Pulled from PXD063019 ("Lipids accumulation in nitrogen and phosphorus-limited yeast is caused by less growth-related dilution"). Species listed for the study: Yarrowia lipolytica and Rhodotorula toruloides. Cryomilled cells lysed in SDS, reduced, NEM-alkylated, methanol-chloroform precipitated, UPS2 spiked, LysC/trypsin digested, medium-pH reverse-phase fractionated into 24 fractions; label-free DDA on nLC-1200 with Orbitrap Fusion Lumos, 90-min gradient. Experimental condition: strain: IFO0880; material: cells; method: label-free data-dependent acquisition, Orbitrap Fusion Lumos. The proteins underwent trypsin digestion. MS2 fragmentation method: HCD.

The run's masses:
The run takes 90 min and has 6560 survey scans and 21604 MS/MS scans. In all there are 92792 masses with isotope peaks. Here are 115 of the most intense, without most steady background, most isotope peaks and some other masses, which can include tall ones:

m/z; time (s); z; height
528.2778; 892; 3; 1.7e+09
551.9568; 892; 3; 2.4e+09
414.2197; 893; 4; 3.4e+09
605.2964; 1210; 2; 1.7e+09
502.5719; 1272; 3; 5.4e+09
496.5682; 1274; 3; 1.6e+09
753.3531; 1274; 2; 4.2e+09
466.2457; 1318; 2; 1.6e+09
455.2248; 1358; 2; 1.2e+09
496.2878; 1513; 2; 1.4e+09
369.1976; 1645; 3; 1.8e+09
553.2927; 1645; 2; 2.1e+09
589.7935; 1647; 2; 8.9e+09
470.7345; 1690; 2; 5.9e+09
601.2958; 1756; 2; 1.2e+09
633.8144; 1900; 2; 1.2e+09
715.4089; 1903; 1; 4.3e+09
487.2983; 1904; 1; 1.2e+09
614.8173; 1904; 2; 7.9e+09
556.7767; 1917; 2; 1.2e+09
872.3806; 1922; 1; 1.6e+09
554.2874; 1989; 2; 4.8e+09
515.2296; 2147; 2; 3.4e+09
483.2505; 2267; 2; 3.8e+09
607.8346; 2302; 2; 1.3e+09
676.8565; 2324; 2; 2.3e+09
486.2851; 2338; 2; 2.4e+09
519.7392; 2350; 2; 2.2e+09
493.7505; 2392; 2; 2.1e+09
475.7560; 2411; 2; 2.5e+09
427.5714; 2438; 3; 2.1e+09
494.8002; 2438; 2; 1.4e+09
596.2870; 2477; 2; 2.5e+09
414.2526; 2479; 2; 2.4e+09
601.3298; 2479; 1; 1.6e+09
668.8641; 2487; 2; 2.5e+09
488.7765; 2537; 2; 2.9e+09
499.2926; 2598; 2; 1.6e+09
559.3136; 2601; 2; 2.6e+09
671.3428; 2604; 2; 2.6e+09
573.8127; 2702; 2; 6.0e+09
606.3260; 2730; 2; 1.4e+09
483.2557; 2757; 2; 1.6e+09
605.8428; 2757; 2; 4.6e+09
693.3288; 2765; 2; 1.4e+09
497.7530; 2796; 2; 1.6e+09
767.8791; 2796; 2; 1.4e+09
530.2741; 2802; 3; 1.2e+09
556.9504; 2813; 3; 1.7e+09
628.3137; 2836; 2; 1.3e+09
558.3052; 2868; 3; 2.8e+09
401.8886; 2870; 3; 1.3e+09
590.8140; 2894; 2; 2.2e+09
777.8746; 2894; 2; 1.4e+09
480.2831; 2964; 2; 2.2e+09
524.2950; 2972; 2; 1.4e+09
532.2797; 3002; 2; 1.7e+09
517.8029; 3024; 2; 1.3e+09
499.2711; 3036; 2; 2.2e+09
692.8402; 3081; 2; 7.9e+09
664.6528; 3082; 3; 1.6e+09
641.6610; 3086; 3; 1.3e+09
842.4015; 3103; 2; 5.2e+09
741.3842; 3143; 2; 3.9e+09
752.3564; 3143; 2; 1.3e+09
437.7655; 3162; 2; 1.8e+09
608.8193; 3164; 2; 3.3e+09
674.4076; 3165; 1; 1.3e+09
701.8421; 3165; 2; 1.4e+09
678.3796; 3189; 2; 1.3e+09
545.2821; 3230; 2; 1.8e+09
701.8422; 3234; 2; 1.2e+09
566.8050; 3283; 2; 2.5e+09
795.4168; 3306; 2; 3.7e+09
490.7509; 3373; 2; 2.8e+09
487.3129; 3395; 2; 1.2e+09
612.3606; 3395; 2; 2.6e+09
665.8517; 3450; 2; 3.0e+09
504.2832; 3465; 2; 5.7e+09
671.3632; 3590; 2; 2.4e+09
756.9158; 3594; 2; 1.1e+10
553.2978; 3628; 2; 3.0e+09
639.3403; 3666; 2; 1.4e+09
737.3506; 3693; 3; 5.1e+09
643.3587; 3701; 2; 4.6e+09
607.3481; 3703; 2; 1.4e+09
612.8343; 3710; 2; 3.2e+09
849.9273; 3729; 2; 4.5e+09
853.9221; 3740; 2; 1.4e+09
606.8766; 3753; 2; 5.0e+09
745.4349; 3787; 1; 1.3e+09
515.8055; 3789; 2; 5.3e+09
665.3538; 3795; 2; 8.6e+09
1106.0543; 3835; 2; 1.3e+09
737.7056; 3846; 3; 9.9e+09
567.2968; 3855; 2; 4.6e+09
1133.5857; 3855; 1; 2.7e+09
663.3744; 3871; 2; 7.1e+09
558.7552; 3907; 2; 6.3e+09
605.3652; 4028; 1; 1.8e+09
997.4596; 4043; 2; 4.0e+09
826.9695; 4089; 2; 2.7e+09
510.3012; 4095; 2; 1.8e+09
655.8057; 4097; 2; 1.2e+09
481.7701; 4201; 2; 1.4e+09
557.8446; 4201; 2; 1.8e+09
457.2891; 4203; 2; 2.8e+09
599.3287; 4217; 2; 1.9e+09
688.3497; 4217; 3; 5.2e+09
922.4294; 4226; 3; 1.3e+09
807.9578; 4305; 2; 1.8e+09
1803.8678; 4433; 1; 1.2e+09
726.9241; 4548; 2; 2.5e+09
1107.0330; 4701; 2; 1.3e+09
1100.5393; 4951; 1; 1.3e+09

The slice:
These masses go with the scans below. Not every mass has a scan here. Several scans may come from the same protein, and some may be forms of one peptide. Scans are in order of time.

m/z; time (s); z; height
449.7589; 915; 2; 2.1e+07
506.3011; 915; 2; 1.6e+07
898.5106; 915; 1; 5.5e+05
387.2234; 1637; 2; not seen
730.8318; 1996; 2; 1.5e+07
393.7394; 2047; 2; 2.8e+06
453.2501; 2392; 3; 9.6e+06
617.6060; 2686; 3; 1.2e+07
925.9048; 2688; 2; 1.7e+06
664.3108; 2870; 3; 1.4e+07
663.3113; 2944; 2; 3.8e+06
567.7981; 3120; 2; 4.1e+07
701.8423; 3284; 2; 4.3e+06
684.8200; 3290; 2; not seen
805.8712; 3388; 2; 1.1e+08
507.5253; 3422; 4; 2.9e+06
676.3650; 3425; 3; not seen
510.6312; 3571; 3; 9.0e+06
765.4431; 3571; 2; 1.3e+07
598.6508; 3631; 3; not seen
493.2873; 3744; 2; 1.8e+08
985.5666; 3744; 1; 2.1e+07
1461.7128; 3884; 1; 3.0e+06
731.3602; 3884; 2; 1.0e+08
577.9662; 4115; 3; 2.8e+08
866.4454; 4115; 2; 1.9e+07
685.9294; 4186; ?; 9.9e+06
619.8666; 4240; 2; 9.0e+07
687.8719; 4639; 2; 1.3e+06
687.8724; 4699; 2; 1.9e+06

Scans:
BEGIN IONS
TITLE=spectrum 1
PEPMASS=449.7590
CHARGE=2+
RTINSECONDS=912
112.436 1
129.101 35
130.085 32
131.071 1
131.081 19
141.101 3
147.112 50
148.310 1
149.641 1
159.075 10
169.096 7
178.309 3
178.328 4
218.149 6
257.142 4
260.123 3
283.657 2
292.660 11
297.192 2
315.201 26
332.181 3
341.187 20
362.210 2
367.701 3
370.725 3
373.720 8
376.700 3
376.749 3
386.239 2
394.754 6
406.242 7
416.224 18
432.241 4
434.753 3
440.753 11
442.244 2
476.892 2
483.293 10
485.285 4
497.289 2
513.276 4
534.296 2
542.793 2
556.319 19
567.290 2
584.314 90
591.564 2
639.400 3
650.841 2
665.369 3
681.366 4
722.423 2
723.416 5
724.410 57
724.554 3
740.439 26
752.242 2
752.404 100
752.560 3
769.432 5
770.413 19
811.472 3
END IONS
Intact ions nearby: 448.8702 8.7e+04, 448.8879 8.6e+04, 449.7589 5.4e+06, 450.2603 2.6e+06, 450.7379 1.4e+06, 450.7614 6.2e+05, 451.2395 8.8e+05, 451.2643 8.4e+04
Fragment matches: 129.101 [y_1-H2O]; 130.085 [y_1-NH3]; 131.081 [a_2]; 141.101 [PA-CO internal]; 147.112 [y_1]; 159.075 [b_2]; 169.096 [PA internal]; 218.149 [y_2]; 257.142 [b_5 2+]; 260.123 [b_3]; 283.657 [b_6-H2O 2+]; 292.660 [b_6 2+]; 297.192 [y_3-H2O]; 315.201 [y_3]; 332.181 [b_7-H2O 2+]; 341.187 [b_7 2+]; 362.210 [y_7-NH3 2+]; 367.701 [b_8-H2O 2+]; 370.725 [y_7 2+]; 376.700 [b_8 2+]; 386.239 [y_4]; 406.242 [y_8 2+]; 416.224 [b_4]; 440.753 [precursor-H2O 2+]; 483.293 [y_5]; 485.285 [a_5]; 513.276 [b_5]; 556.319 [a_6]; 567.290 [b_6-NH3]; 584.314 [b_6]; 639.400 [y_6]; 681.366 [b_7]; 722.423 [y_7-H2O]; 723.416 [y_7-NH3]; 724.410 [a_8]; 740.439 [y_7]; 752.404 [b_8]; 811.472 [y_8]
Candidates:
- SATRPAPAK - 99%

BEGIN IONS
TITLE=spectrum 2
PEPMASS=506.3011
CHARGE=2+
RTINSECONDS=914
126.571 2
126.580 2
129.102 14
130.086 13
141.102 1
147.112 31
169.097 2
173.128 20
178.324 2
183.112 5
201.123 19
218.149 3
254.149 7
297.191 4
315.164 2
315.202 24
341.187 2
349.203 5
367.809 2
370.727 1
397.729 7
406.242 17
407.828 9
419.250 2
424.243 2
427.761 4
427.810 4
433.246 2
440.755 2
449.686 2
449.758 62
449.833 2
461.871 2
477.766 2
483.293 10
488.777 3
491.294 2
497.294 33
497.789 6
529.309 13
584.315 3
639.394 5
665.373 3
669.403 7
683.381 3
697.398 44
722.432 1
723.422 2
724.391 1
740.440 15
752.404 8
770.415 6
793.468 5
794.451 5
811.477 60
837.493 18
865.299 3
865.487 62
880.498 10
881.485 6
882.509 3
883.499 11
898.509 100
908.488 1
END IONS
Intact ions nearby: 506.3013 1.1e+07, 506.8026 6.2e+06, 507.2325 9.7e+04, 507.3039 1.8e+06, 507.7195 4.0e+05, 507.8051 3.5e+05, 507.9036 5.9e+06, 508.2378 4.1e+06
Compared with scan 1, this peptide measures about 113.08 Da heavier. The two peak together, so the shorter may have broken off the longer in the ion source. Recurring here: scan 1's y_2, y_3, y_5, y_6, y_7, y_7 2+, y_8 and y_8 2+. Moved by the same mass, divided by the ion's charge: scan 1's b_4 to 529.309 (b_5 here), b_6 to 697.398 (b_7 here), b_6 2+ to 349.203 (b_7 2+ here), b_7 to 794.451 (b_8 here), b_7 2+ to 397.729 (b_8 2+ here).
Fragment matches: 129.102 [y_1-H2O]; 130.086 [y_1-NH3]; 141.102 [PA-CO internal]; 147.112 [y_1]; 169.097 [PA internal]; 173.128 [a_2]; 183.112 [b_2-H2O]; 201.123 [b_2]; 218.149 [y_2]; 254.149 [b_3-H2O]; 297.191 [y_3-H2O]; 315.202 [y_3]; 349.203 [b_7 2+]; 370.727 [y_7 2+]; 397.729 [b_8 2+]; 406.242 [y_8 2+]; 424.243 [b_9-H2O 2+]; 433.246 [b_9 2+]; 440.755 [y_9-H2O 2+]; 449.758 [y_9 2+]; 483.293 [y_5]; 497.294 [precursor-H2O 2+]; 497.789 [precursor-NH3 2+]; 529.309 [b_5]; 639.394 [y_6]; 669.403 [a_7]; 697.398 [b_7]; 722.432 [y_7-H2O]; 740.440 [y_7]; 793.468 [y_8-H2O]; 794.451 [b_8]; 811.477 [y_8]; 837.493 [a_9]; 865.487 [b_9]; 880.498 [y_9-H2O]; 881.485 [y_9-NH3]; 898.509 [y_9]
Candidates:
- ISATRPAPAK - 99%

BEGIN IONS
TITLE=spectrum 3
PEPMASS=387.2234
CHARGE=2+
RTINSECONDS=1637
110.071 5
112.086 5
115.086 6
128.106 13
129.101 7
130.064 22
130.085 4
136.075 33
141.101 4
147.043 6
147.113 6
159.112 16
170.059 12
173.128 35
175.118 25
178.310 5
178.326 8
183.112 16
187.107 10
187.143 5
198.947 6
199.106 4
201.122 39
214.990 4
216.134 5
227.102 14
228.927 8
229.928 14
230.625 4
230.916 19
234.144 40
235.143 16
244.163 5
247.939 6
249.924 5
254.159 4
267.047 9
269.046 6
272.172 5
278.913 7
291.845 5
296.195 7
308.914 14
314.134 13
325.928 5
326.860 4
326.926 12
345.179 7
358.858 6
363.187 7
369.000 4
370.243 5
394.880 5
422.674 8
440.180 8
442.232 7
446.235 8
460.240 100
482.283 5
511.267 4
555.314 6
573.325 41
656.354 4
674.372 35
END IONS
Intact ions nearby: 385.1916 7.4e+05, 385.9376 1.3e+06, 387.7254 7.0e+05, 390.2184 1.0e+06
Fragment matches: 129.101 [y_1-H2O]; 130.085 [y_1-NH3]; 147.113 [y_1]; 173.128 [a_2]; 183.112 [b_2-H2O]; 199.106 [PE-CO internal]; 201.122 [b_2]; 216.134 [y_2-H2O]; 227.102 [PE internal]; 230.625 [y_4 2+]; 234.144 [y_2]; 296.195 [b_3-H2O]; 314.134 [PES internal]; 345.179 [y_3-H2O]; 363.187 [y_3]; 442.232 [y_4-H2O]; 460.240 [y_4]; 555.314 [y_5-H2O]; 573.325 [y_5]; 674.372 [y_6]
Candidates:
- VTLPESK - 99%

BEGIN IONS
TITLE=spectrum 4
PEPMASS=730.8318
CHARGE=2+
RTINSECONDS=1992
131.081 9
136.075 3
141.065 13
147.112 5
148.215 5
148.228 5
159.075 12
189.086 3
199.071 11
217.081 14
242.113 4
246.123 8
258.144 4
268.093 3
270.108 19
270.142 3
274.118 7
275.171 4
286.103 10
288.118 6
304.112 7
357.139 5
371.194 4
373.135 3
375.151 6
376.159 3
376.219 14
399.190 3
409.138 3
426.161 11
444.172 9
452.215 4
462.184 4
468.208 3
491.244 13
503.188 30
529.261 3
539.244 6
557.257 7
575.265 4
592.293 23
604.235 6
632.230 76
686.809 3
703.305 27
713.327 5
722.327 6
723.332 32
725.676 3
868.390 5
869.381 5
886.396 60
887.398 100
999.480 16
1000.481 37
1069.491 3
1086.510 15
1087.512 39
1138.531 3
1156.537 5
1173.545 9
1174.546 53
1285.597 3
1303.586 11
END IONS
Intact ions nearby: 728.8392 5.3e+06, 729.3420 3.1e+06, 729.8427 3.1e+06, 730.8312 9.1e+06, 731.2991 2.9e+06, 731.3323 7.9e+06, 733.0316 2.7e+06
Fragment matches: 131.081 [a_2]; 136.075 [imm(Y)]; 141.065 [b_2-H2O]; 147.112 [y_1]; 159.075 [b_2]; 258.144 [y_2-NH3]; 270.108 [b_3-H2O]; 275.171 [y_2]; 286.103 [SES-H2O internal]; 288.118 [b_3]; 304.112 [SES internal]; 357.139 [b_4-H2O]; 375.151 [b_4]; 376.219 [y_3]; 444.172 [b_5-H2O]; 462.184 [b_5]; 491.244 [y_4]; 557.257 [b_6-H2O]; 575.265 [b_6]; 592.293 [y_5]; 723.332 [y_6]; 868.390 [y_7-H2O]; 886.396 [y_7]; 999.480 [y_8]; 1069.491 [y_9-NH3]; 1086.510 [y_9]; 1173.545 [y_10]
Candidates:
- ASESSIYMTDTQK - 99%

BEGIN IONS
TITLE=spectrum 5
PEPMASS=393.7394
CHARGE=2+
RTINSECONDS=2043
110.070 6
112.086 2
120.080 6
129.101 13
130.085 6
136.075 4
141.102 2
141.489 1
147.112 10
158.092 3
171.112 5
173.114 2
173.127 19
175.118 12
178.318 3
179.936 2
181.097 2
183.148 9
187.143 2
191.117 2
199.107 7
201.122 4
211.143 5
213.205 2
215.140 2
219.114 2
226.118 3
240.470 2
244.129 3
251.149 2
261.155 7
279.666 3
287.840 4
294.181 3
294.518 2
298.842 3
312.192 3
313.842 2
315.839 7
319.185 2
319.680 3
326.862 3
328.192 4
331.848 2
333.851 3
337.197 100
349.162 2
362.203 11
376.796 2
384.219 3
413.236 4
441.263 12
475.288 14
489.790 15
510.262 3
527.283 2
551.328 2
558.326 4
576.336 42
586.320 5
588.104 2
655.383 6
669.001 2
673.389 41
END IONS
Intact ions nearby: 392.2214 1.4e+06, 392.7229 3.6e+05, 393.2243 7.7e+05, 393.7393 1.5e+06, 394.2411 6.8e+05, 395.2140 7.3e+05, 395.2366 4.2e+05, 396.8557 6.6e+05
Fragment matches: 129.101 [y_1-H2O]; 130.085 [y_1-NH3]; 147.112 [y_1]; 171.112 [PT-CO internal]; 181.097 [PT-H2O internal]; 183.148 [a_2]; 187.143 [TL-CO internal]; 199.107 [PT internal]; 211.143 [b_2]; 215.140 [TL internal]; 244.129 [y_2-NH3]; 261.155 [y_2]; 279.666 [y_5-H2O 2+]; 294.181 [b_3-H2O]; 312.192 [b_3]; 328.192 [y_6-H2O 2+]; 337.197 [y_6 2+]; 362.203 [y_3]; 413.236 [PTLT internal]; 475.288 [y_4]; 527.283 [PTLTN internal]; 558.326 [y_5-H2O]; 576.336 [y_5]; 655.383 [y_6-H2O]; 673.389 [y_6]
Candidates:
- LPTLTNK - 95%

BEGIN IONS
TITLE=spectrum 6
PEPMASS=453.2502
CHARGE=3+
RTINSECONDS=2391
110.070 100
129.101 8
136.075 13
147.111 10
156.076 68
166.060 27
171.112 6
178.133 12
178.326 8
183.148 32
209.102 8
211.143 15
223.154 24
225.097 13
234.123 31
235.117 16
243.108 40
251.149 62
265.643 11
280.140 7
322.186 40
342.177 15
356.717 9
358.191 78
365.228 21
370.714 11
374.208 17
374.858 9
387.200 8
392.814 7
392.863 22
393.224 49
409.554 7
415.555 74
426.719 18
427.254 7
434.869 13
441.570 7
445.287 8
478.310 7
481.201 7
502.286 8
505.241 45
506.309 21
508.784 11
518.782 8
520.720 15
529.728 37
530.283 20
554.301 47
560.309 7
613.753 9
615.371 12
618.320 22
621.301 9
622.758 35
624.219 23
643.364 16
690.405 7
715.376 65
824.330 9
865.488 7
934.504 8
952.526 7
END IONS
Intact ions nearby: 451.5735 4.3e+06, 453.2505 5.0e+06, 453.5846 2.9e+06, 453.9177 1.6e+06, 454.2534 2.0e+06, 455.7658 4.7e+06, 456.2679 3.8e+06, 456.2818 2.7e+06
Fragment matches: 110.070 [imm(H)]; 136.075 [imm(Y)]; 156.076 [y_1]; 183.148 [PL-CO internal]; 209.102 [HA internal]; 211.143 [PL internal]; 223.154 [a_2]; 225.097 [y_2-H2O]; 235.117 [HP internal]; 243.108 [y_2]; 251.149 [b_2]; 280.140 [HAA internal]; 322.186 [b_3]; 342.177 [y_3]; 358.191 [y_6 2+]; 365.228 [a_4]; 370.714 [b_7 2+]; 374.208 [PLY internal]; 393.224 [b_4]; 415.555 [y_11 3+]; 426.719 [y_7 2+]; 427.254 [b_8 2+]; 478.310 [a_5]; 505.241 [y_4]; 506.309 [b_5]; 508.784 [b_9 2+]; 518.782 [y_9 2+]; 554.301 [y_10 2+]; 560.309 [PLYVS internal]; 615.371 [a_6]; 618.320 [y_5]; 643.364 [b_6]; 715.376 [y_6]
Candidates:
- LHAALHPLYVSH - 99%

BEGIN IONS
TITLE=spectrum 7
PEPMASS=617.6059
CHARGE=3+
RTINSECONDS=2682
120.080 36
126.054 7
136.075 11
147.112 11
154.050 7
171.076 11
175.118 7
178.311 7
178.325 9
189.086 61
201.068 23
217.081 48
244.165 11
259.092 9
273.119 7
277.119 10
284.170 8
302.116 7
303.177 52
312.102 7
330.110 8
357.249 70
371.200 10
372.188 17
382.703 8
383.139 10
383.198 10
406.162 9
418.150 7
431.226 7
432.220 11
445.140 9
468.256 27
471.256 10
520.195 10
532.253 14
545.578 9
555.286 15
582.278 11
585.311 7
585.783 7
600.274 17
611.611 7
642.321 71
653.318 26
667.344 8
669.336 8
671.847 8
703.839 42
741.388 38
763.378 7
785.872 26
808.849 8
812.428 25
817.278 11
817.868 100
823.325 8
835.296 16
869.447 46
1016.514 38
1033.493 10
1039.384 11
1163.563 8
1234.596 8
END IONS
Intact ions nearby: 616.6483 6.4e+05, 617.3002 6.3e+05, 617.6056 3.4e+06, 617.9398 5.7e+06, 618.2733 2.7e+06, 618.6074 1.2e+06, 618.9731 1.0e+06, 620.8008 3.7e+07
Fragment matches: 120.080 [imm(F)]; 147.112 [y_1]; 189.086 [a_2]; 217.081 [b_2]; 284.170 [y_2]; 302.116 [C[Nethylmaleimide]T-CO internal]; 312.102 [C[Nethylmaleimide]T-H2O internal]; 330.110 [C[Nethylmaleimide]T internal]; 371.200 [y_3]; 445.140 [b_3]; 468.256 [y_4]; 545.578 [y_15 3+]; 555.286 [y_5]; 582.278 [y_11 2+]; 611.611 [precursor-H2O 3+]; 642.321 [y_6]; 653.318 [y_13 2+]; 703.839 [y_14 2+]; 741.388 [y_7]; 785.872 [y_15-CH4SO 2+]; 812.428 [y_8]; 817.278 [b_7-H2O]; 817.868 [y_15 2+]; 835.296 [b_7]; 869.447 [y_9]; 1016.514 [y_10]; 1039.384 [b_9]; 1163.563 [y_11]; 1234.596 [y_12]
Candidates:
- SEC[Nethylmaleimide]TAAM[Oxidation]FGAVSSPSHK - 99%

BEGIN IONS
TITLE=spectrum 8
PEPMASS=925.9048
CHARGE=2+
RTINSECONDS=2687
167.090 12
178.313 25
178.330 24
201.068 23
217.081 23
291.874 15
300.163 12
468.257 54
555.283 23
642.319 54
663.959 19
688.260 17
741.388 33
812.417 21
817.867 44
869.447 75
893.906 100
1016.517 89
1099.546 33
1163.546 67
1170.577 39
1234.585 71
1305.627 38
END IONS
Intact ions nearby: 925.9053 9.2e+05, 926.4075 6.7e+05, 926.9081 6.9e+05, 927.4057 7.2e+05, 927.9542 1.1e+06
The same neutral mass as scan 7, at another charge and at about the same time. Shared peaks include scan 7's y_6, y_7, y_8, y_9, y_10, y_11, y_12 and y_15 2+.
Fragment matches: 217.081 [b_2]; 468.257 [y_4]; 555.283 [y_5]; 642.319 [y_6]; 688.260 [b_6]; 741.388 [y_7]; 812.417 [y_8]; 817.867 [y_15 2+]; 869.447 [y_9]; 893.906 [precursor-CH4SO 2+]; 1016.517 [y_10]; 1099.546 [y_11-CH4SO]; 1163.546 [y_11]; 1234.585 [y_12]; 1305.627 [y_13]
Candidates:
- SEC[Nethylmaleimide]TAAM[Oxidation]FGAVSSPSHK - 99%

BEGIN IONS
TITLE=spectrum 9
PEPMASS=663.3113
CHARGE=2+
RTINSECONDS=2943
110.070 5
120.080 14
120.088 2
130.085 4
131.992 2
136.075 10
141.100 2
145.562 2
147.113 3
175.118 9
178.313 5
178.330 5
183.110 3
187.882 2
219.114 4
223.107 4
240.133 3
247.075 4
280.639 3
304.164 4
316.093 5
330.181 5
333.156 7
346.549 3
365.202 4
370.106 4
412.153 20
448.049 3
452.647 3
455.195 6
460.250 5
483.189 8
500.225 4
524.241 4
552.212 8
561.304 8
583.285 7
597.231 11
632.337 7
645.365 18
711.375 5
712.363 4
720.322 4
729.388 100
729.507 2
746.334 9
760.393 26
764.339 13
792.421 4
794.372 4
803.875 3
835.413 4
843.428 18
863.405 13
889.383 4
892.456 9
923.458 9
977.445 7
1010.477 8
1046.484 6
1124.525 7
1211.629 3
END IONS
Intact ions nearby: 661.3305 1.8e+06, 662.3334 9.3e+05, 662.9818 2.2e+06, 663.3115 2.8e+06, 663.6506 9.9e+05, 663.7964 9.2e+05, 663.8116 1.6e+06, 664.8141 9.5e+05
Fragment matches: 120.080 [imm(F)]; 130.085 [y_1-NH3]; 147.113 [y_1]; 219.114 [FA internal]; 247.075 [b_2-H2O]; 333.156 [FAN internal]; 365.202 [y_7 2+]; 370.106 [C[Trioxidation]FA internal]; 412.153 [b_3]; 455.195 [a_4]; 460.250 [y_4]; 483.189 [b_4]; 561.304 [y_5]; 583.285 [PATGQQ internal]; 597.231 [b_5]; 632.337 [y_6]; 711.375 [y_7-H2O]; 712.363 [y_7-NH3]; 729.388 [y_7]; 843.428 [y_8]
Candidates:
- LC[Trioxidation]FANPATGQQK - 85%

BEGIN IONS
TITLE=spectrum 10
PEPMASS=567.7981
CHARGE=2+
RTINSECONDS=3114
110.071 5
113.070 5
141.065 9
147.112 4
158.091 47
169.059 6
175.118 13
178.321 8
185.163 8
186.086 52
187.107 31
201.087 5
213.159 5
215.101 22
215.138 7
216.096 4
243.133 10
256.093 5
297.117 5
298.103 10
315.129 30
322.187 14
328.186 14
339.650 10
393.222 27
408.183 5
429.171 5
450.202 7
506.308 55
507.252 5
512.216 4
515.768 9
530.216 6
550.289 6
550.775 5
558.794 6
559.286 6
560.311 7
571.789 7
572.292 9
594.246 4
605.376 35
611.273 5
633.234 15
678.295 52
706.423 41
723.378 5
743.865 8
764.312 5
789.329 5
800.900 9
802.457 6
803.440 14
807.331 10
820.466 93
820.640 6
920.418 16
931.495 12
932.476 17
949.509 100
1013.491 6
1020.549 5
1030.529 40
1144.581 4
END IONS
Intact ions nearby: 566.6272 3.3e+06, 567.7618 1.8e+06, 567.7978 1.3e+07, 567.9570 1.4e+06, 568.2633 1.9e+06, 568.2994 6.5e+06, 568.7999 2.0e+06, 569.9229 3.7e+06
Fragment matches: 158.091 [a_2]; 169.059 [b_2-NH3]; 175.118 [y_1]; 185.163 [VL-CO internal]; 186.086 [b_2]; 201.087 [AE internal]; 213.159 [VL internal]; 216.096 [NT internal]; 297.117 [b_3-H2O]; 298.103 [b_3-NH3]; 315.129 [b_3]; 322.187 [y_2]; 393.222 [y_3]; 429.171 [b_4]; 506.308 [y_4]; 530.216 [b_5]; 558.794 [precursor-H2O 2+]; 559.286 [precursor-NH3 2+]; 605.376 [y_5]; 611.273 [b_6-H2O]; 706.423 [y_6]; 802.457 [y_7-H2O]; 803.440 [y_7-NH3]; 820.466 [y_7]; 931.495 [y_8-H2O]; 932.476 [y_8-NH3]; 949.509 [y_8]; 1020.549 [y_9]
Candidates:
- NAENTVLAFR - 99%

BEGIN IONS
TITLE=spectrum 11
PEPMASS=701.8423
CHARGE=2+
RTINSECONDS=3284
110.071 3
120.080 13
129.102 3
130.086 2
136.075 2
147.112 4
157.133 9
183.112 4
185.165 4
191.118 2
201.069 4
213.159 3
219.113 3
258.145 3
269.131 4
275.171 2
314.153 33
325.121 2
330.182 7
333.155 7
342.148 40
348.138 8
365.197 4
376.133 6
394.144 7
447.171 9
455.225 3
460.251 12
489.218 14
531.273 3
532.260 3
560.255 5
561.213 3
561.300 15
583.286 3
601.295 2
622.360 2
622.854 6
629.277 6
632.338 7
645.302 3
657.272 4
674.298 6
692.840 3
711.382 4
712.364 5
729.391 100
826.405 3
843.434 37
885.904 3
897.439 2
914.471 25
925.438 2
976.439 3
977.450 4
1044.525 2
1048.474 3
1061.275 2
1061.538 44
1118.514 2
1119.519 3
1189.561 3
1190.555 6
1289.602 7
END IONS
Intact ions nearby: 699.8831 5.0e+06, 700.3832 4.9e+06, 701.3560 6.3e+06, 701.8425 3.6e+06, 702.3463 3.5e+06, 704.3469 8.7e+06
Against scan 9, the neutral mass is about 77.06 Da heavier. Shared peaks include that scan's y_1, y_4, y_5, y_6, y_7, y_7 2+ and y_8. Shifted by that mass: that scan's b_3 to 489.218, b_4 to 560.255, b_5 to 674.298.
Fragment matches: 120.080 [imm(F)]; 129.102 [y_1-H2O]; 130.086 [y_1-NH3]; 147.112 [y_1]; 191.118 [FA-CO internal]; 219.113 [FA internal]; 258.145 [y_2-NH3]; 275.171 [y_2]; 314.153 [a_2]; 333.155 [FAN internal]; 342.148 [b_2]; 348.138 [C[Nethylmaleimide]F-CO internal]; 365.197 [y_7 2+]; 376.133 [C[Nethylmaleimide]F internal]; 447.171 [C[Nethylmaleimide]FA internal]; 455.225 [PATGQ internal]; 460.251 [y_4]; 489.218 [b_3]; 531.273 [y_10 2+]; 532.260 [a_4]; 560.255 [b_4]; 561.213 [C[Nethylmaleimide]FAN internal]; 561.300 [y_5]; 583.286 [PATGQQ internal]; 632.338 [y_6]; 645.302 [y_11 2+]; 657.272 [b_5-NH3]; 674.298 [b_5]; 692.840 [precursor-H2O 2+]; 711.382 [y_7-H2O]; 712.364 [y_7-NH3]; 729.391 [y_7]; 826.405 [y_8-NH3]; 843.434 [y_8]; 897.439 [y_9-NH3]; 914.471 [y_9]; 1061.538 [y_10]; 1289.602 [y_11]
Candidates:
- LC[Nethylmaleimide]FANPATGQQK - 99%

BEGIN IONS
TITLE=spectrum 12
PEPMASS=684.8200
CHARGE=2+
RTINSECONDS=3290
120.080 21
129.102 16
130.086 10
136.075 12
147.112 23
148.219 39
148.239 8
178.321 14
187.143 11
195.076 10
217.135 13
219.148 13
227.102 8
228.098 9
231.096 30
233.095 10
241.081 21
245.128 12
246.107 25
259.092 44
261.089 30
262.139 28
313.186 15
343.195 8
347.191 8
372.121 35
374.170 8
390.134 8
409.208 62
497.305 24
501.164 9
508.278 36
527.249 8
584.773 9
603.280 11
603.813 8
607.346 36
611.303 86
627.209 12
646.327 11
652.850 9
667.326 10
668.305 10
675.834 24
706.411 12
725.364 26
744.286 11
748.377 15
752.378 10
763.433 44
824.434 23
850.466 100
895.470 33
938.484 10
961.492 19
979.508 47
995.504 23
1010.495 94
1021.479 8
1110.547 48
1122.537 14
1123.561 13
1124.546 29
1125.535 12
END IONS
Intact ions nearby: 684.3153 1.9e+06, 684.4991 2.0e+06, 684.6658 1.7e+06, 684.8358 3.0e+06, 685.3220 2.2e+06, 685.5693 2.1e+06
Fragment matches: 120.080 [imm(F)]; 129.102 [y_1-H2O]; 130.086 [y_1-NH3]; 147.112 [y_1]; 231.096 [a_2]; 233.095 [EM-CO internal]; 241.081 [b_2-H2O]; 259.092 [b_2]; 261.089 [EM internal]; 262.139 [y_2]; 343.195 [SGVV internal]; 372.121 [b_3-H2O]; 390.134 [b_3]; 409.208 [y_3]; 501.164 [b_4-H2O]; 508.278 [y_4]; 607.346 [y_5]; 706.411 [y_6]; 744.286 [b_7-H2O]; 763.433 [y_7]; 850.466 [y_8]; 961.492 [y_9-H2O]; 979.508 [y_9]; 1110.547 [y_10]
Candidates:
- EEMESGVVVFDK - 99%

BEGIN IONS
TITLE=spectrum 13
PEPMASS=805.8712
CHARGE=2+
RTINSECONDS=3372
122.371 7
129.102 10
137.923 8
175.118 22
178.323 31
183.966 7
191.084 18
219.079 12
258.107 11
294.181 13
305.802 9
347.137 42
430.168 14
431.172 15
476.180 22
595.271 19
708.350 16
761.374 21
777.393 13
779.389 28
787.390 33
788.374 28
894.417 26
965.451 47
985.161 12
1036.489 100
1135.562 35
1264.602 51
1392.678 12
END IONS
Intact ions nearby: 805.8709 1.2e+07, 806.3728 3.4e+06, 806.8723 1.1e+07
Fragment matches: 129.102 [y_1-H2O]; 191.084 [a_2]; 219.079 [b_2]; 258.107 [QE internal]; 294.181 [y_2]; 347.137 [b_3]; 476.180 [b_4]; 595.271 [y_5]; 708.350 [y_6]; 761.374 [y_7-H2O]; 779.389 [y_7]; 894.417 [y_8]; 965.451 [y_9]; 1036.489 [y_10]; 1135.562 [y_11]; 1264.602 [y_12]
Candidates:
- M[Oxidation]AQEVAADALGDEFK - 99%

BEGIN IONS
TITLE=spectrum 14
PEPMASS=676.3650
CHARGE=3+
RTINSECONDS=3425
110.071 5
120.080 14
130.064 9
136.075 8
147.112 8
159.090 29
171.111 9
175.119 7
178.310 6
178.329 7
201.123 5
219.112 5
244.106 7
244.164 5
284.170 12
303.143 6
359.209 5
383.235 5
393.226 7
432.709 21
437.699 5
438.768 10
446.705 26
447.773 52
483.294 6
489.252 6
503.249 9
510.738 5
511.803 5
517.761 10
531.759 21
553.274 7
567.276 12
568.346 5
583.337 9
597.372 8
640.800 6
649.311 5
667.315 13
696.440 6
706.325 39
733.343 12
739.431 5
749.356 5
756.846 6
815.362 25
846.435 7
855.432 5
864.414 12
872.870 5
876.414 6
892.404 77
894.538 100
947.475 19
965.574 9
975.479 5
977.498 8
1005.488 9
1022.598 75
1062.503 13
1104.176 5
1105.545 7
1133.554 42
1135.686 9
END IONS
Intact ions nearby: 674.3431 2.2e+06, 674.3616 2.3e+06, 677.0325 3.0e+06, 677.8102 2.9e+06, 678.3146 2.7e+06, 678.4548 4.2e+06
Fragment matches: 110.071 [imm(H)]; 136.075 [imm(Y)]; 147.112 [y_1]; 159.090 [imm(W)]; 171.111 [IG internal]; 201.123 [TV internal]; 244.106 [GW internal]; 284.170 [y_2]; 383.235 [y_3]; 437.699 [b_8-H2O 2+]; 438.768 [y_8-H2O 2+]; 446.705 [b_8 2+]; 447.773 [y_8 2+]; 483.294 [y_9 2+]; 503.249 [b_9 2+]; 511.803 [y_10 2+]; 531.759 [b_10 2+]; 567.276 [b_11 2+]; 568.346 [y_11 2+]; 597.372 [y_5]; 649.311 [b_6]; 696.440 [y_6]; 706.325 [b_7]; 864.414 [a_8]; 892.404 [b_8]; 894.538 [y_8]; 965.574 [y_9]; 977.498 [a_9]; 1005.488 [b_9]; 1022.598 [y_10]; 1062.503 [b_10]; 1105.545 [a_11]; 1133.554 [b_11]; 1135.686 [y_11]
Candidates:
- QRGGSYGWIGAPTVTIVHK - 98%

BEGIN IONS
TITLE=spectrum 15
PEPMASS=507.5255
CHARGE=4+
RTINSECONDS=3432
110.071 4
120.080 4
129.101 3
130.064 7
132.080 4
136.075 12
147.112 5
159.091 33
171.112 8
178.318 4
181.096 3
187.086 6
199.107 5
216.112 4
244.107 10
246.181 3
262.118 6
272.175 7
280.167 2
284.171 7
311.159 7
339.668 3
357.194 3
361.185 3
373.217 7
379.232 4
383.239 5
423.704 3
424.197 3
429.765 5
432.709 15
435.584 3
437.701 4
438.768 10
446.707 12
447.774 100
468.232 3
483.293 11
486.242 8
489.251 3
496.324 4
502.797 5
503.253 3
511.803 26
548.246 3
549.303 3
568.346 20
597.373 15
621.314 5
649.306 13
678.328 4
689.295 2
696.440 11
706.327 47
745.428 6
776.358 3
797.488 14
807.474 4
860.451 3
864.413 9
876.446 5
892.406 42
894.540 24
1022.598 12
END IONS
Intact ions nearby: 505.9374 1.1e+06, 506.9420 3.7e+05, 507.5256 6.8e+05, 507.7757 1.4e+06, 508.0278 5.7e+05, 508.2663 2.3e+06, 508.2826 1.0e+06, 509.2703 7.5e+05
Same neutral mass as scan 14, at another charge and at about the same time. The peaks in common include that scan's y_5, y_6, y_8, y_8 2+, y_9 2+, y_10, y_10 2+ and y_11 2+.
Fragment matches: 110.071 [imm(H)]; 129.101 [y_1-H2O]; 136.075 [imm(Y)]; 147.112 [y_1]; 159.091 [imm(W)]; 171.112 [IG internal]; 181.096 [PT-H2O internal]; 199.107 [PT internal]; 216.112 [GW-CO internal]; 244.107 [GW internal]; 284.171 [y_2]; 357.194 [GWI internal]; 379.232 [y_11 3+]; 383.239 [y_3]; 437.701 [b_8-H2O 2+]; 438.768 [y_8-H2O 2+]; 446.707 [b_8 2+]; 447.774 [y_8 2+]; 468.232 [b_5-H2O]; 483.293 [y_9 2+]; 486.242 [b_5]; 496.324 [y_4]; 502.797 [y_10-H2O 2+]; 503.253 [b_9 2+]; 511.803 [y_10 2+]; 568.346 [y_11 2+]; 597.373 [y_5]; 621.314 [a_6]; 649.306 [b_6]; 678.328 [a_7]; 689.295 [b_7-NH3]; 696.440 [y_6]; 706.327 [b_7]; 797.488 [y_7]; 864.413 [a_8]; 892.406 [b_8]; 894.540 [y_8]; 1022.598 [y_10]
Candidates:
- QRGGSYGWIGAPTVTIVHK - 99%
Probably co-isolated: HDPPTIDPVMLASK, charge 3, m/z 507.60; its peaks: 548.246 [b_5]; 549.303 [y_5]; 745.428 [y_7]; 776.358 [b_7]; 860.451 [y_8]

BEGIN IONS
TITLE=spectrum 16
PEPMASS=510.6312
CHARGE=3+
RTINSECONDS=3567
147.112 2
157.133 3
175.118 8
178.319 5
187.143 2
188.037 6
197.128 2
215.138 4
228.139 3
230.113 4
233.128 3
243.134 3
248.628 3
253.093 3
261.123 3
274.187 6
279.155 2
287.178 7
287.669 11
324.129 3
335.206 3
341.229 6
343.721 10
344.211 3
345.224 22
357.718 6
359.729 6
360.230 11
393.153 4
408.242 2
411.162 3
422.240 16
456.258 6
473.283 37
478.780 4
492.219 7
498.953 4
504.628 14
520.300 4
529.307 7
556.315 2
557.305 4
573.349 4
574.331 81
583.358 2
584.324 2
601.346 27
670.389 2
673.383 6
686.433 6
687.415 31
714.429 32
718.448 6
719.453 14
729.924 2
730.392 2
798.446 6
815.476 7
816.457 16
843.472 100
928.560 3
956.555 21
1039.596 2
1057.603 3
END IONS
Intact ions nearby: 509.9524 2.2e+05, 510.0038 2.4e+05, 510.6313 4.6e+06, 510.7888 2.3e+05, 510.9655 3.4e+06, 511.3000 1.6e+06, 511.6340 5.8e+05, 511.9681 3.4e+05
Fragment matches: 157.133 [a_2]; 175.118 [y_1]; 187.143 [IT-CO internal]; 197.128 [IT-H2O internal]; 215.138 [IT internal]; 230.113 [TQ internal]; 233.128 [PY-CO internal]; 243.134 [LE internal]; 261.123 [PY internal]; 274.187 [y_2]; 279.155 [y_5-NH3 2+]; 287.669 [y_5 2+]; 335.206 [y_6-H2O 2+]; 341.229 [b_3]; 344.211 [y_6 2+]; 345.224 [y_3]; 357.718 [b_6 2+]; 422.240 [b_7 2+]; 456.258 [y_4-NH3]; 473.283 [y_4]; 478.780 [b_8 2+]; 504.628 [precursor-H2O 3+]; 520.300 [b_9-H2O 2+]; 529.307 [b_9 2+]; 556.315 [y_5-H2O]; 557.305 [y_5-NH3]; 573.349 [a_5]; 574.331 [y_5]; 584.324 [b_5-NH3]; 601.346 [b_5]; 670.389 [y_6-NH3]; 673.383 [y_11 2+]; 686.433 [a_6]; 687.415 [y_6]; 714.429 [b_6]; 729.924 [y_12 2+]; 798.446 [y_7-H2O]; 815.476 [a_7]; 816.457 [y_7]; 843.472 [b_7]; 928.560 [a_8]; 956.555 [b_8]; 1039.596 [b_9-H2O]; 1057.603 [b_9]
Candidates:
- ALRPYLEITQAVR - 99%

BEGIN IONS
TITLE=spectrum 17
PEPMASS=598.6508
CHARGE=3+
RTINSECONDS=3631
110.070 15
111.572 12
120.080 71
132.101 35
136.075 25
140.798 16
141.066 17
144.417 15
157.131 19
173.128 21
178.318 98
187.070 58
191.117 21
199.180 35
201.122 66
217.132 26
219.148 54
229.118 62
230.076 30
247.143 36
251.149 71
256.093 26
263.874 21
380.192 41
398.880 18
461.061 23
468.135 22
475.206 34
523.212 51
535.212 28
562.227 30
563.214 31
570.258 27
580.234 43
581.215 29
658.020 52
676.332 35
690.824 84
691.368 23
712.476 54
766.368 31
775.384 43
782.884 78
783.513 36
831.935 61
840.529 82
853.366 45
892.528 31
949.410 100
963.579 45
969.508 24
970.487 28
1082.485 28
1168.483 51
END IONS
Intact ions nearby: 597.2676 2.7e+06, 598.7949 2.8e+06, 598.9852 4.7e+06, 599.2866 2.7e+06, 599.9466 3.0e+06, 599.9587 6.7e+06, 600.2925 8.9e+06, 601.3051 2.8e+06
Fragment matches: 110.070 [imm(H)]; 132.101 [y_1]; 251.149 [b_2]; 380.192 [b_3]; 676.332 [b_13 2+]; 712.476 [y_6]; 766.368 [b_15-H2O 2+]; 775.384 [b_15 2+]; 783.513 [y_7]; 831.935 [b_16 2+]; 840.529 [y_8]; 853.366 [b_8]; 1082.485 [b_11]
Candidates:
- LHEVSGDDTGALRPTLL - 99%

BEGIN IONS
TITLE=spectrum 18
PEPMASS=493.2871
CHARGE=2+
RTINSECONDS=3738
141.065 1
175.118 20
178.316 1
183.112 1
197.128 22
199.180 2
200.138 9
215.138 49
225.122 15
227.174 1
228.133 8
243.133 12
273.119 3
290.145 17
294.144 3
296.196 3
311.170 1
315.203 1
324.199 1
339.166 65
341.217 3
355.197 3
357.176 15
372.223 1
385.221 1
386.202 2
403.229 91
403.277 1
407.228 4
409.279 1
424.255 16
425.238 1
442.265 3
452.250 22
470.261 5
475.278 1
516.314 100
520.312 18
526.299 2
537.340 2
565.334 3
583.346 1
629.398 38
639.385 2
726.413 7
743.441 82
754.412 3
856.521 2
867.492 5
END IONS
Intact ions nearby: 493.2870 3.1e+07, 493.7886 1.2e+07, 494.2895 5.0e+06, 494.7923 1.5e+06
Fragment matches: 175.118 [y_1]; 199.180 [LI-CO internal]; 200.138 [LN-CO internal]; 215.138 [a_2]; 225.122 [b_2-H2O]; 227.174 [LI internal]; 228.133 [LN internal]; 243.133 [b_2]; 273.119 [y_2-NH3]; 290.145 [y_2]; 315.203 [y_5 2+]; 339.166 [b_3-H2O]; 341.217 [LNL internal]; 357.176 [b_3]; 372.223 [y_6 2+]; 385.221 [y_3-H2O]; 386.202 [y_3-NH3]; 403.229 [y_3]; 442.265 [a_4]; 452.250 [b_4-H2O]; 470.261 [b_4]; 516.314 [y_4]; 565.334 [b_5-H2O]; 583.346 [b_5]; 629.398 [y_5]; 726.413 [y_6-NH3]; 743.441 [y_6]; 856.521 [y_7]
Candidates:
- ELNLILDR - 98%

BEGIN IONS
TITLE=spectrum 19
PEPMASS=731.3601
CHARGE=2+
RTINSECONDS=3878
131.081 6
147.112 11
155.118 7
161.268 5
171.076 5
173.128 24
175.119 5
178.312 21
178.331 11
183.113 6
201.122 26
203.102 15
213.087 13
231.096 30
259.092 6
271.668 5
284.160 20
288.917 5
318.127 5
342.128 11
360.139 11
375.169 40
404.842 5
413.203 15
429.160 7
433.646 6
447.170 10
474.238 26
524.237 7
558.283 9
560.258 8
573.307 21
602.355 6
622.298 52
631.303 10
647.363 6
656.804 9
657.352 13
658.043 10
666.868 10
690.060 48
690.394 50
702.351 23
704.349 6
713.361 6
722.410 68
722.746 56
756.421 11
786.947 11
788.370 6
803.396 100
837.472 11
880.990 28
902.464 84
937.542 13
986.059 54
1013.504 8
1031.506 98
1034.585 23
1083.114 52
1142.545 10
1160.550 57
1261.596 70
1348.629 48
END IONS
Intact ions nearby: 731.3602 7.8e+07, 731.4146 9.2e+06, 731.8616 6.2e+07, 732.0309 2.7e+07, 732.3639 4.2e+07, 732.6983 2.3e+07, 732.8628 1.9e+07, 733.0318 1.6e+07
Fragment matches: 147.112 [y_1]; 173.128 [a_2]; 183.113 [b_2-H2O]; 201.122 [b_2]; 203.102 [TE-CO internal]; 213.087 [TE-H2O internal]; 231.096 [TE internal]; 259.092 [EE internal]; 284.160 [b_3-H2O]; 318.127 [STE internal]; 342.128 [TEE-H2O internal]; 360.139 [TEE internal]; 375.169 [y_2]; 413.203 [b_4-H2O]; 447.170 [STEE internal]; 474.238 [y_3]; 560.258 [b_5]; 573.307 [y_4]; 622.298 [y_10-H2O 2+]; 631.303 [y_10 2+]; 702.351 [y_5]; 803.396 [y_6]; 902.464 [y_7]; 1013.504 [y_8-H2O]; 1031.506 [y_8]; 1142.545 [y_9-H2O]; 1160.550 [y_9]; 1261.596 [y_10]; 1348.629 [y_11]
Candidates:
- LSTEEVTEVVC[Nethylmaleimide]K - 99%

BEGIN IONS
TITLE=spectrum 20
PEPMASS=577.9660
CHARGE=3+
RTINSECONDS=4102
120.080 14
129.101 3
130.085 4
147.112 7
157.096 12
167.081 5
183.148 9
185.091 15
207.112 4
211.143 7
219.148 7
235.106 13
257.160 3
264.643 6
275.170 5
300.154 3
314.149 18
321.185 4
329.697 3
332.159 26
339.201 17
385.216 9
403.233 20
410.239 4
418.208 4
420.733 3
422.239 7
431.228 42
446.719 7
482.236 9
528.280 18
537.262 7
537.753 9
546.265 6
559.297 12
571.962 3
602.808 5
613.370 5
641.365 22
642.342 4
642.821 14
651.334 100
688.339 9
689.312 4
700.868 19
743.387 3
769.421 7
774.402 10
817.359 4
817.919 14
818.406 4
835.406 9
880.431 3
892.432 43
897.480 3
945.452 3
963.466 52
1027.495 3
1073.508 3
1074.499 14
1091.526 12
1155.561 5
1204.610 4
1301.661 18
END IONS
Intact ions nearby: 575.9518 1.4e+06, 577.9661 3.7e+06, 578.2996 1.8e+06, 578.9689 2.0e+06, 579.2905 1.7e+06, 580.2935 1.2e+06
Fragment matches: 120.080 [imm(F)]; 129.101 [y_1-H2O]; 130.085 [y_1-NH3]; 147.112 [y_1]; 157.096 [a_2]; 167.081 [b_2-H2O]; 183.148 [PL-CO internal]; 185.091 [b_2]; 207.112 [SF-CO internal]; 211.143 [PL internal]; 235.106 [SF internal]; 257.160 [y_2-H2O]; 275.170 [y_2]; 314.149 [b_3-H2O]; 332.159 [b_3]; 339.201 [PLQ internal]; 403.233 [a_4]; 410.239 [PLQA internal]; 418.208 [y_6 2+]; 422.239 [y_3]; 431.228 [b_4]; 446.719 [y_7 2+]; 482.236 [y_8 2+]; 528.280 [b_5]; 537.262 [y_9-H2O 2+]; 537.753 [y_9-NH3 2+]; 546.265 [y_9 2+]; 559.297 [y_4]; 571.962 [precursor-H2O 3+]; 602.808 [y_10 2+]; 613.370 [a_6]; 641.365 [b_6]; 642.821 [y_11-NH3 2+]; 651.334 [y_11 2+]; 688.339 [y_5]; 700.868 [y_12 2+]; 769.421 [b_7]; 774.402 [y_13 2+]; 817.919 [y_14 2+]; 835.406 [y_6]; 892.432 [y_7]; 897.480 [b_9]; 945.452 [y_8-H2O]; 963.466 [y_8]; 1073.508 [y_9-H2O]; 1074.499 [y_9-NH3]; 1091.526 [y_9]; 1204.610 [y_10]; 1301.661 [y_11]
Candidates:
- PSFVPLQAGFEHFQK - 99%

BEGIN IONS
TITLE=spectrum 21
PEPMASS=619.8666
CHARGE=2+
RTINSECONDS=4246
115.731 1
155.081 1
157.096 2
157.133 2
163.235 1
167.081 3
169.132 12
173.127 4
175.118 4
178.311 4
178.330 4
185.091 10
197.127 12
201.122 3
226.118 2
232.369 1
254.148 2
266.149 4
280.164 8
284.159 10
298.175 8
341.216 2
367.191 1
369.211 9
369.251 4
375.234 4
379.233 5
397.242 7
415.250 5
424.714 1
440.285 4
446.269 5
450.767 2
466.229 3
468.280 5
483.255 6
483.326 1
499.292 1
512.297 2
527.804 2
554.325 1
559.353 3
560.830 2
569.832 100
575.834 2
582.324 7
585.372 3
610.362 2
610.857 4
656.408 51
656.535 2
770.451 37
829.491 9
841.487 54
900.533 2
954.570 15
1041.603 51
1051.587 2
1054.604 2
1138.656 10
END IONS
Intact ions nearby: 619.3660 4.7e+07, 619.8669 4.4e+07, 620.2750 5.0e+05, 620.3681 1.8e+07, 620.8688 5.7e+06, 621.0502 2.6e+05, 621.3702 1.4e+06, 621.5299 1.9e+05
Fragment matches: 157.096 [PS-CO internal]; 167.081 [PS-H2O internal]; 169.132 [a_2]; 173.127 [SI-CO internal]; 175.118 [y_1]; 185.091 [PS internal]; 197.127 [b_2]; 201.122 [SI internal]; 266.149 [b_3-H2O]; 280.164 [PSI-H2O internal]; 284.159 [b_3]; 298.175 [PSI internal]; 369.211 [PSIA internal]; 369.251 [a_4]; 375.234 [y_3]; 379.233 [b_4-H2O]; 397.242 [b_4]; 440.285 [a_5]; 446.269 [y_4]; 468.280 [b_5]; 483.255 [PSIAN internal]; 512.297 [y_10-H2O 2+]; 554.325 [a_6]; 559.353 [y_5]; 560.830 [y_11-H2O 2+]; 569.832 [y_11 2+]; 582.324 [b_6]; 610.362 [precursor-H2O 2+]; 610.857 [precursor-NH3 2+]; 656.408 [y_6]; 770.451 [y_7]; 841.487 [y_8]; 954.570 [y_9]; 1041.603 [y_10]; 1138.656 [y_11]
Candidates:
- VPSIANPLASIR at M+1 - 99%

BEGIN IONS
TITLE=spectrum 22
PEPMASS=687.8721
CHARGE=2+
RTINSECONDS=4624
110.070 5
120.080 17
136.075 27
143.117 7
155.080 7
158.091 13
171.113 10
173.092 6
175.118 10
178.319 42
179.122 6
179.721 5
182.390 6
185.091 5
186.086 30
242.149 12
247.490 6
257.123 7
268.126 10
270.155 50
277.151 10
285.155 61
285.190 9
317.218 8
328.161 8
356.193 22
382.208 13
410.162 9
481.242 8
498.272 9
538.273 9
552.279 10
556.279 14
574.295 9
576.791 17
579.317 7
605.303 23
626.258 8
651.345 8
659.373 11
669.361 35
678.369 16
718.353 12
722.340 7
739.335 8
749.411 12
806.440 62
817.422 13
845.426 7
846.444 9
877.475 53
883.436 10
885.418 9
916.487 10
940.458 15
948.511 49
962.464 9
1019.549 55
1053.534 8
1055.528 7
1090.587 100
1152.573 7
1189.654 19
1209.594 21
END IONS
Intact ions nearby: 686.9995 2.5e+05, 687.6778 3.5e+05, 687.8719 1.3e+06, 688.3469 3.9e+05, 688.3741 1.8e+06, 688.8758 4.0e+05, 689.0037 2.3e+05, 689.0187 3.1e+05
Fragment matches: 120.080 [imm(F)]; 143.117 [AV-CO internal]; 158.091 [a_2]; 171.113 [AV internal]; 186.086 [b_2]; 242.149 [AVA internal]; 268.126 [b_3-NH3]; 285.155 [b_3]; 317.218 [y_3]; 356.193 [b_4]; 481.242 [b_6-NH3]; 498.272 [b_6]; 552.279 [b_7-NH3]; 579.317 [y_5]; 749.411 [y_7]; 806.440 [y_8]; 877.475 [y_9]; 948.511 [y_10]; 1019.549 [y_11]; 1090.587 [y_12]; 1189.654 [y_13]
Candidates:
- NAVAAAAGAVFDAVK - 99%

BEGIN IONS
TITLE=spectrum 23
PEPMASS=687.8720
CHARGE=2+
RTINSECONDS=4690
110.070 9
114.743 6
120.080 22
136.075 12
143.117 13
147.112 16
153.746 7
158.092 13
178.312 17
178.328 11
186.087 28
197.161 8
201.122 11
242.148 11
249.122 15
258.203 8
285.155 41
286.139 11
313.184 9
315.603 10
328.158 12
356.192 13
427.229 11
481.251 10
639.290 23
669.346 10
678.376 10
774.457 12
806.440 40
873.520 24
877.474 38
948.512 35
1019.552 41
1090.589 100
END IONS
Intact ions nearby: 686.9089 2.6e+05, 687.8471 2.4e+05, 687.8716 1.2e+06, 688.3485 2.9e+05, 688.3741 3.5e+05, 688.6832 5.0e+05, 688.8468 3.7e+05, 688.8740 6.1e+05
Same precursor as scan 22. The peaks in common include that scan's b_2, b_3, b_4, y_8, y_9, y_10, y_11 and y_12.
Fragment matches: 120.080 [imm(F)]; 147.112 [y_1]; 158.092 [a_2]; 186.087 [b_2]; 242.148 [AVA internal]; 285.155 [b_3]; 286.139 [DAV internal]; 313.184 [AVAA internal]; 356.192 [b_4]; 427.229 [b_5]; 678.376 [y_6]; 806.440 [y_8]; 877.474 [y_9]; 948.512 [y_10]; 1019.552 [y_11]; 1090.589 [y_12]
Candidates:
- NAVAAAAGAVFDAVK - 99%

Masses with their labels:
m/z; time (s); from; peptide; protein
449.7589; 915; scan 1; SATRPAPAK; Putative ribosomal protein (A0A0K3CI39)
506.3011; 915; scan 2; ISATRPAPAK; Putative ribosomal protein (A0A0K3CI39)
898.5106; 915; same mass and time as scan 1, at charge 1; SATRPAPAK; Putative ribosomal protein (A0A0K3CI39)
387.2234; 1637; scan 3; VTLPESK; Hsp70 protein-domain containing protein (A0A0K3CBG2)
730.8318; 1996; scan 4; ASESSIYMTDTQK; Tryptophan--tRNA ligase, cytoplasmic (A0A061BDP6)
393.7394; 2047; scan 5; LPTLTNK; Hsp70 protein-domain containing protein (A0A0K3CBG2)
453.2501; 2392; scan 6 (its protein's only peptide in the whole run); LHAALHPLYVSH; SEY1 (rests on one peptide)
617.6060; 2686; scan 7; SEC[Nethylmaleimide]TAAM[Oxidation]FGAVSSPSHK; BY PROTMAP: gi|472586130|gb|EMS23658.1| homoisocitrate dehydrogenase [Rhodosporidium toruloides NP11] gi|647397786|emb|CDR41047.1| RHTO0S05e11166g1_1 [Rhodosporidium toruloides] (A0A0K3CNQ1)
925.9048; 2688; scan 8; SEC[Nethylmaleimide]TAAM[Oxidation]FGAVSSPSHK; BY PROTMAP: gi|472586130|gb|EMS23658.1| homoisocitrate dehydrogenase [Rhodosporidium toruloides NP11] gi|647397786|emb|CDR41047.1| RHTO0S05e11166g1_1 [Rhodosporidium toruloides] (A0A0K3CNQ1)
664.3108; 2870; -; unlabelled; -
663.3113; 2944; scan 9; LC[Trioxidation]FANPATGQQK; 40S ribosomal protein S6 (A0A061BFS2)
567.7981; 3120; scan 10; NAENTVLAFR; Hsp70 protein-domain containing protein (A0A0K3CBG2)
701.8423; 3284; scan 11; LC[Nethylmaleimide]FANPATGQQK; 40S ribosomal protein S6 (A0A061BFS2)
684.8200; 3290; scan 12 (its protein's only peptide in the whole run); EEMESGVVVFDK; RHTO0S01e08152g1_1 (A0A061AE74) (rests on one peptide)
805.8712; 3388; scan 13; M[Oxidation]AQEVAADALGDEFK; 40S ribosomal protein S6 (A0A061BFS2)
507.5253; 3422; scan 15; QRGGSYGWIGAPTVTIVHK; BY PROTMAP: gi|472586130|gb|EMS23658.1| homoisocitrate dehydrogenase [Rhodosporidium toruloides NP11] gi|647397786|emb|CDR41047.1| RHTO0S05e11166g1_1 [Rhodosporidium toruloides] (A0A0K3CNQ1)
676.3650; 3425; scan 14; QRGGSYGWIGAPTVTIVHK; BY PROTMAP: gi|472586130|gb|EMS23658.1| homoisocitrate dehydrogenase [Rhodosporidium toruloides NP11] gi|647397786|emb|CDR41047.1| RHTO0S05e11166g1_1 [Rhodosporidium toruloides] (A0A0K3CNQ1)
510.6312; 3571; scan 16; ALRPYLEITQAVR; 26S proteasome non-ATPase regulatory subunit 3 (A0A2S9ZVL0)
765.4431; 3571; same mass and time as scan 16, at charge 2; ALRPYLEITQAVR; 26S proteasome non-ATPase regulatory subunit 3 (A0A2S9ZVL0)
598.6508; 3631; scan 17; LHEVSGDDTGALRPTLL; 26S proteasome non-ATPase regulatory subunit 3 (A0A2S9ZVL0)
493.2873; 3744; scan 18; ELNLILDR; Tryptophan--tRNA ligase, cytoplasmic (A0A061BDP6)
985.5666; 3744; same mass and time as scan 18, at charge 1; ELNLILDR; Tryptophan--tRNA ligase, cytoplasmic (A0A061BDP6)
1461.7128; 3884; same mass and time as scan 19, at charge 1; LSTEEVTEVVC[Nethylmaleimide]K; BY PROTMAP: gi|472586130|gb|EMS23658.1| homoisocitrate dehydrogenase [Rhodosporidium toruloides NP11] gi|647397786|emb|CDR41047.1| RHTO0S05e11166g1_1 [Rhodosporidium toruloides] (A0A0K3CNQ1)
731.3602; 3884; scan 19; LSTEEVTEVVC[Nethylmaleimide]K; BY PROTMAP: gi|472586130|gb|EMS23658.1| homoisocitrate dehydrogenase [Rhodosporidium toruloides NP11] gi|647397786|emb|CDR41047.1| RHTO0S05e11166g1_1 [Rhodosporidium toruloides] (A0A0K3CNQ1)
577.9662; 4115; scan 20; PSFVPLQAGFEHFQK; BY PROTMAP: gi|472586130|gb|EMS23658.1| homoisocitrate dehydrogenase [Rhodosporidium toruloides NP11] gi|647397786|emb|CDR41047.1| RHTO0S05e11166g1_1 [Rhodosporidium toruloides] (A0A0K3CNQ1)
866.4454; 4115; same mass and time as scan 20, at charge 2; PSFVPLQAGFEHFQK; BY PROTMAP: gi|472586130|gb|EMS23658.1| homoisocitrate dehydrogenase [Rhodosporidium toruloides NP11] gi|647397786|emb|CDR41047.1| RHTO0S05e11166g1_1 [Rhodosporidium toruloides] (A0A0K3CNQ1)
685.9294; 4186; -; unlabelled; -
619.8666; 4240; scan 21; VPSIANPLASIR at M+1; BY PROTMAP: gi|472586130|gb|EMS23658.1| homoisocitrate dehydrogenase [Rhodosporidium toruloides NP11] gi|647397786|emb|CDR41047.1| RHTO0S05e11166g1_1 [Rhodosporidium toruloides] (A0A0K3CNQ1)
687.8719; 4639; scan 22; NAVAAAAGAVFDAVK; Hsp70 protein-domain containing protein (A0A0K3CBG2)
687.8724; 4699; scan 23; NAVAAAAGAVFDAVK; Hsp70 protein-domain containing protein (A0A0K3CBG2)

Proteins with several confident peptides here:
- Scans 1 and 2: 2 peptides of Putative ribosomal protein (FGENESH: predicted gene_10.2, A0A0K3CI39). These scans cover residues 1118-1127 of its 1298 residues.
- Scans 3, 5, 10, 22 and 23: 4 peptides of Hsp70 protein-domain containing protein (FGENESH: predicted gene_3.284, A0A0K3CBG2). These scans cover residues 104-113, 392-398, 522-528 and 534-548 of its 627 residues.
- Scans 4 and 18: 2 peptides of Tryptophan--tRNA ligase, cytoplasmic (RHTO0S_10e04874g, A0A061BDP6). These scans cover residues 210-217 and 421-433 of its 564 residues.
- Scans 7, 8, 14, 15, 19, 20 and 21: 5 peptides of BY PROTMAP: gi|472586130|gb|EMS23658.1| homoisocitrate dehydrogenase [Rhodosporidium toruloides NP11] gi|647397786|emb|CDR41047.1| RHTO0S05e11166g1_1 [Rhodosporidium toruloides] (FGENESH: predicted gene_12.323, A0A0K3CNQ1). These scans cover residues 44-58, 73-89, 183-201, 300-311 and 350-361 of its 363 residues.
- Scans 9, 11 and 13: 2 peptides of 40S ribosomal protein S6 (RHTO0S_20e01816g, A0A061BFS2). These scans cover residues 3-14 and 32-46 of its 238 residues.
- Scans 16 and 17: 2 peptides of 26S proteasome non-ATPase regulatory subunit 3 (AAT19DRAFT_11805, A0A2S9ZVL0). These scans cover residues 220-236 and 363-375 of its 565 residues.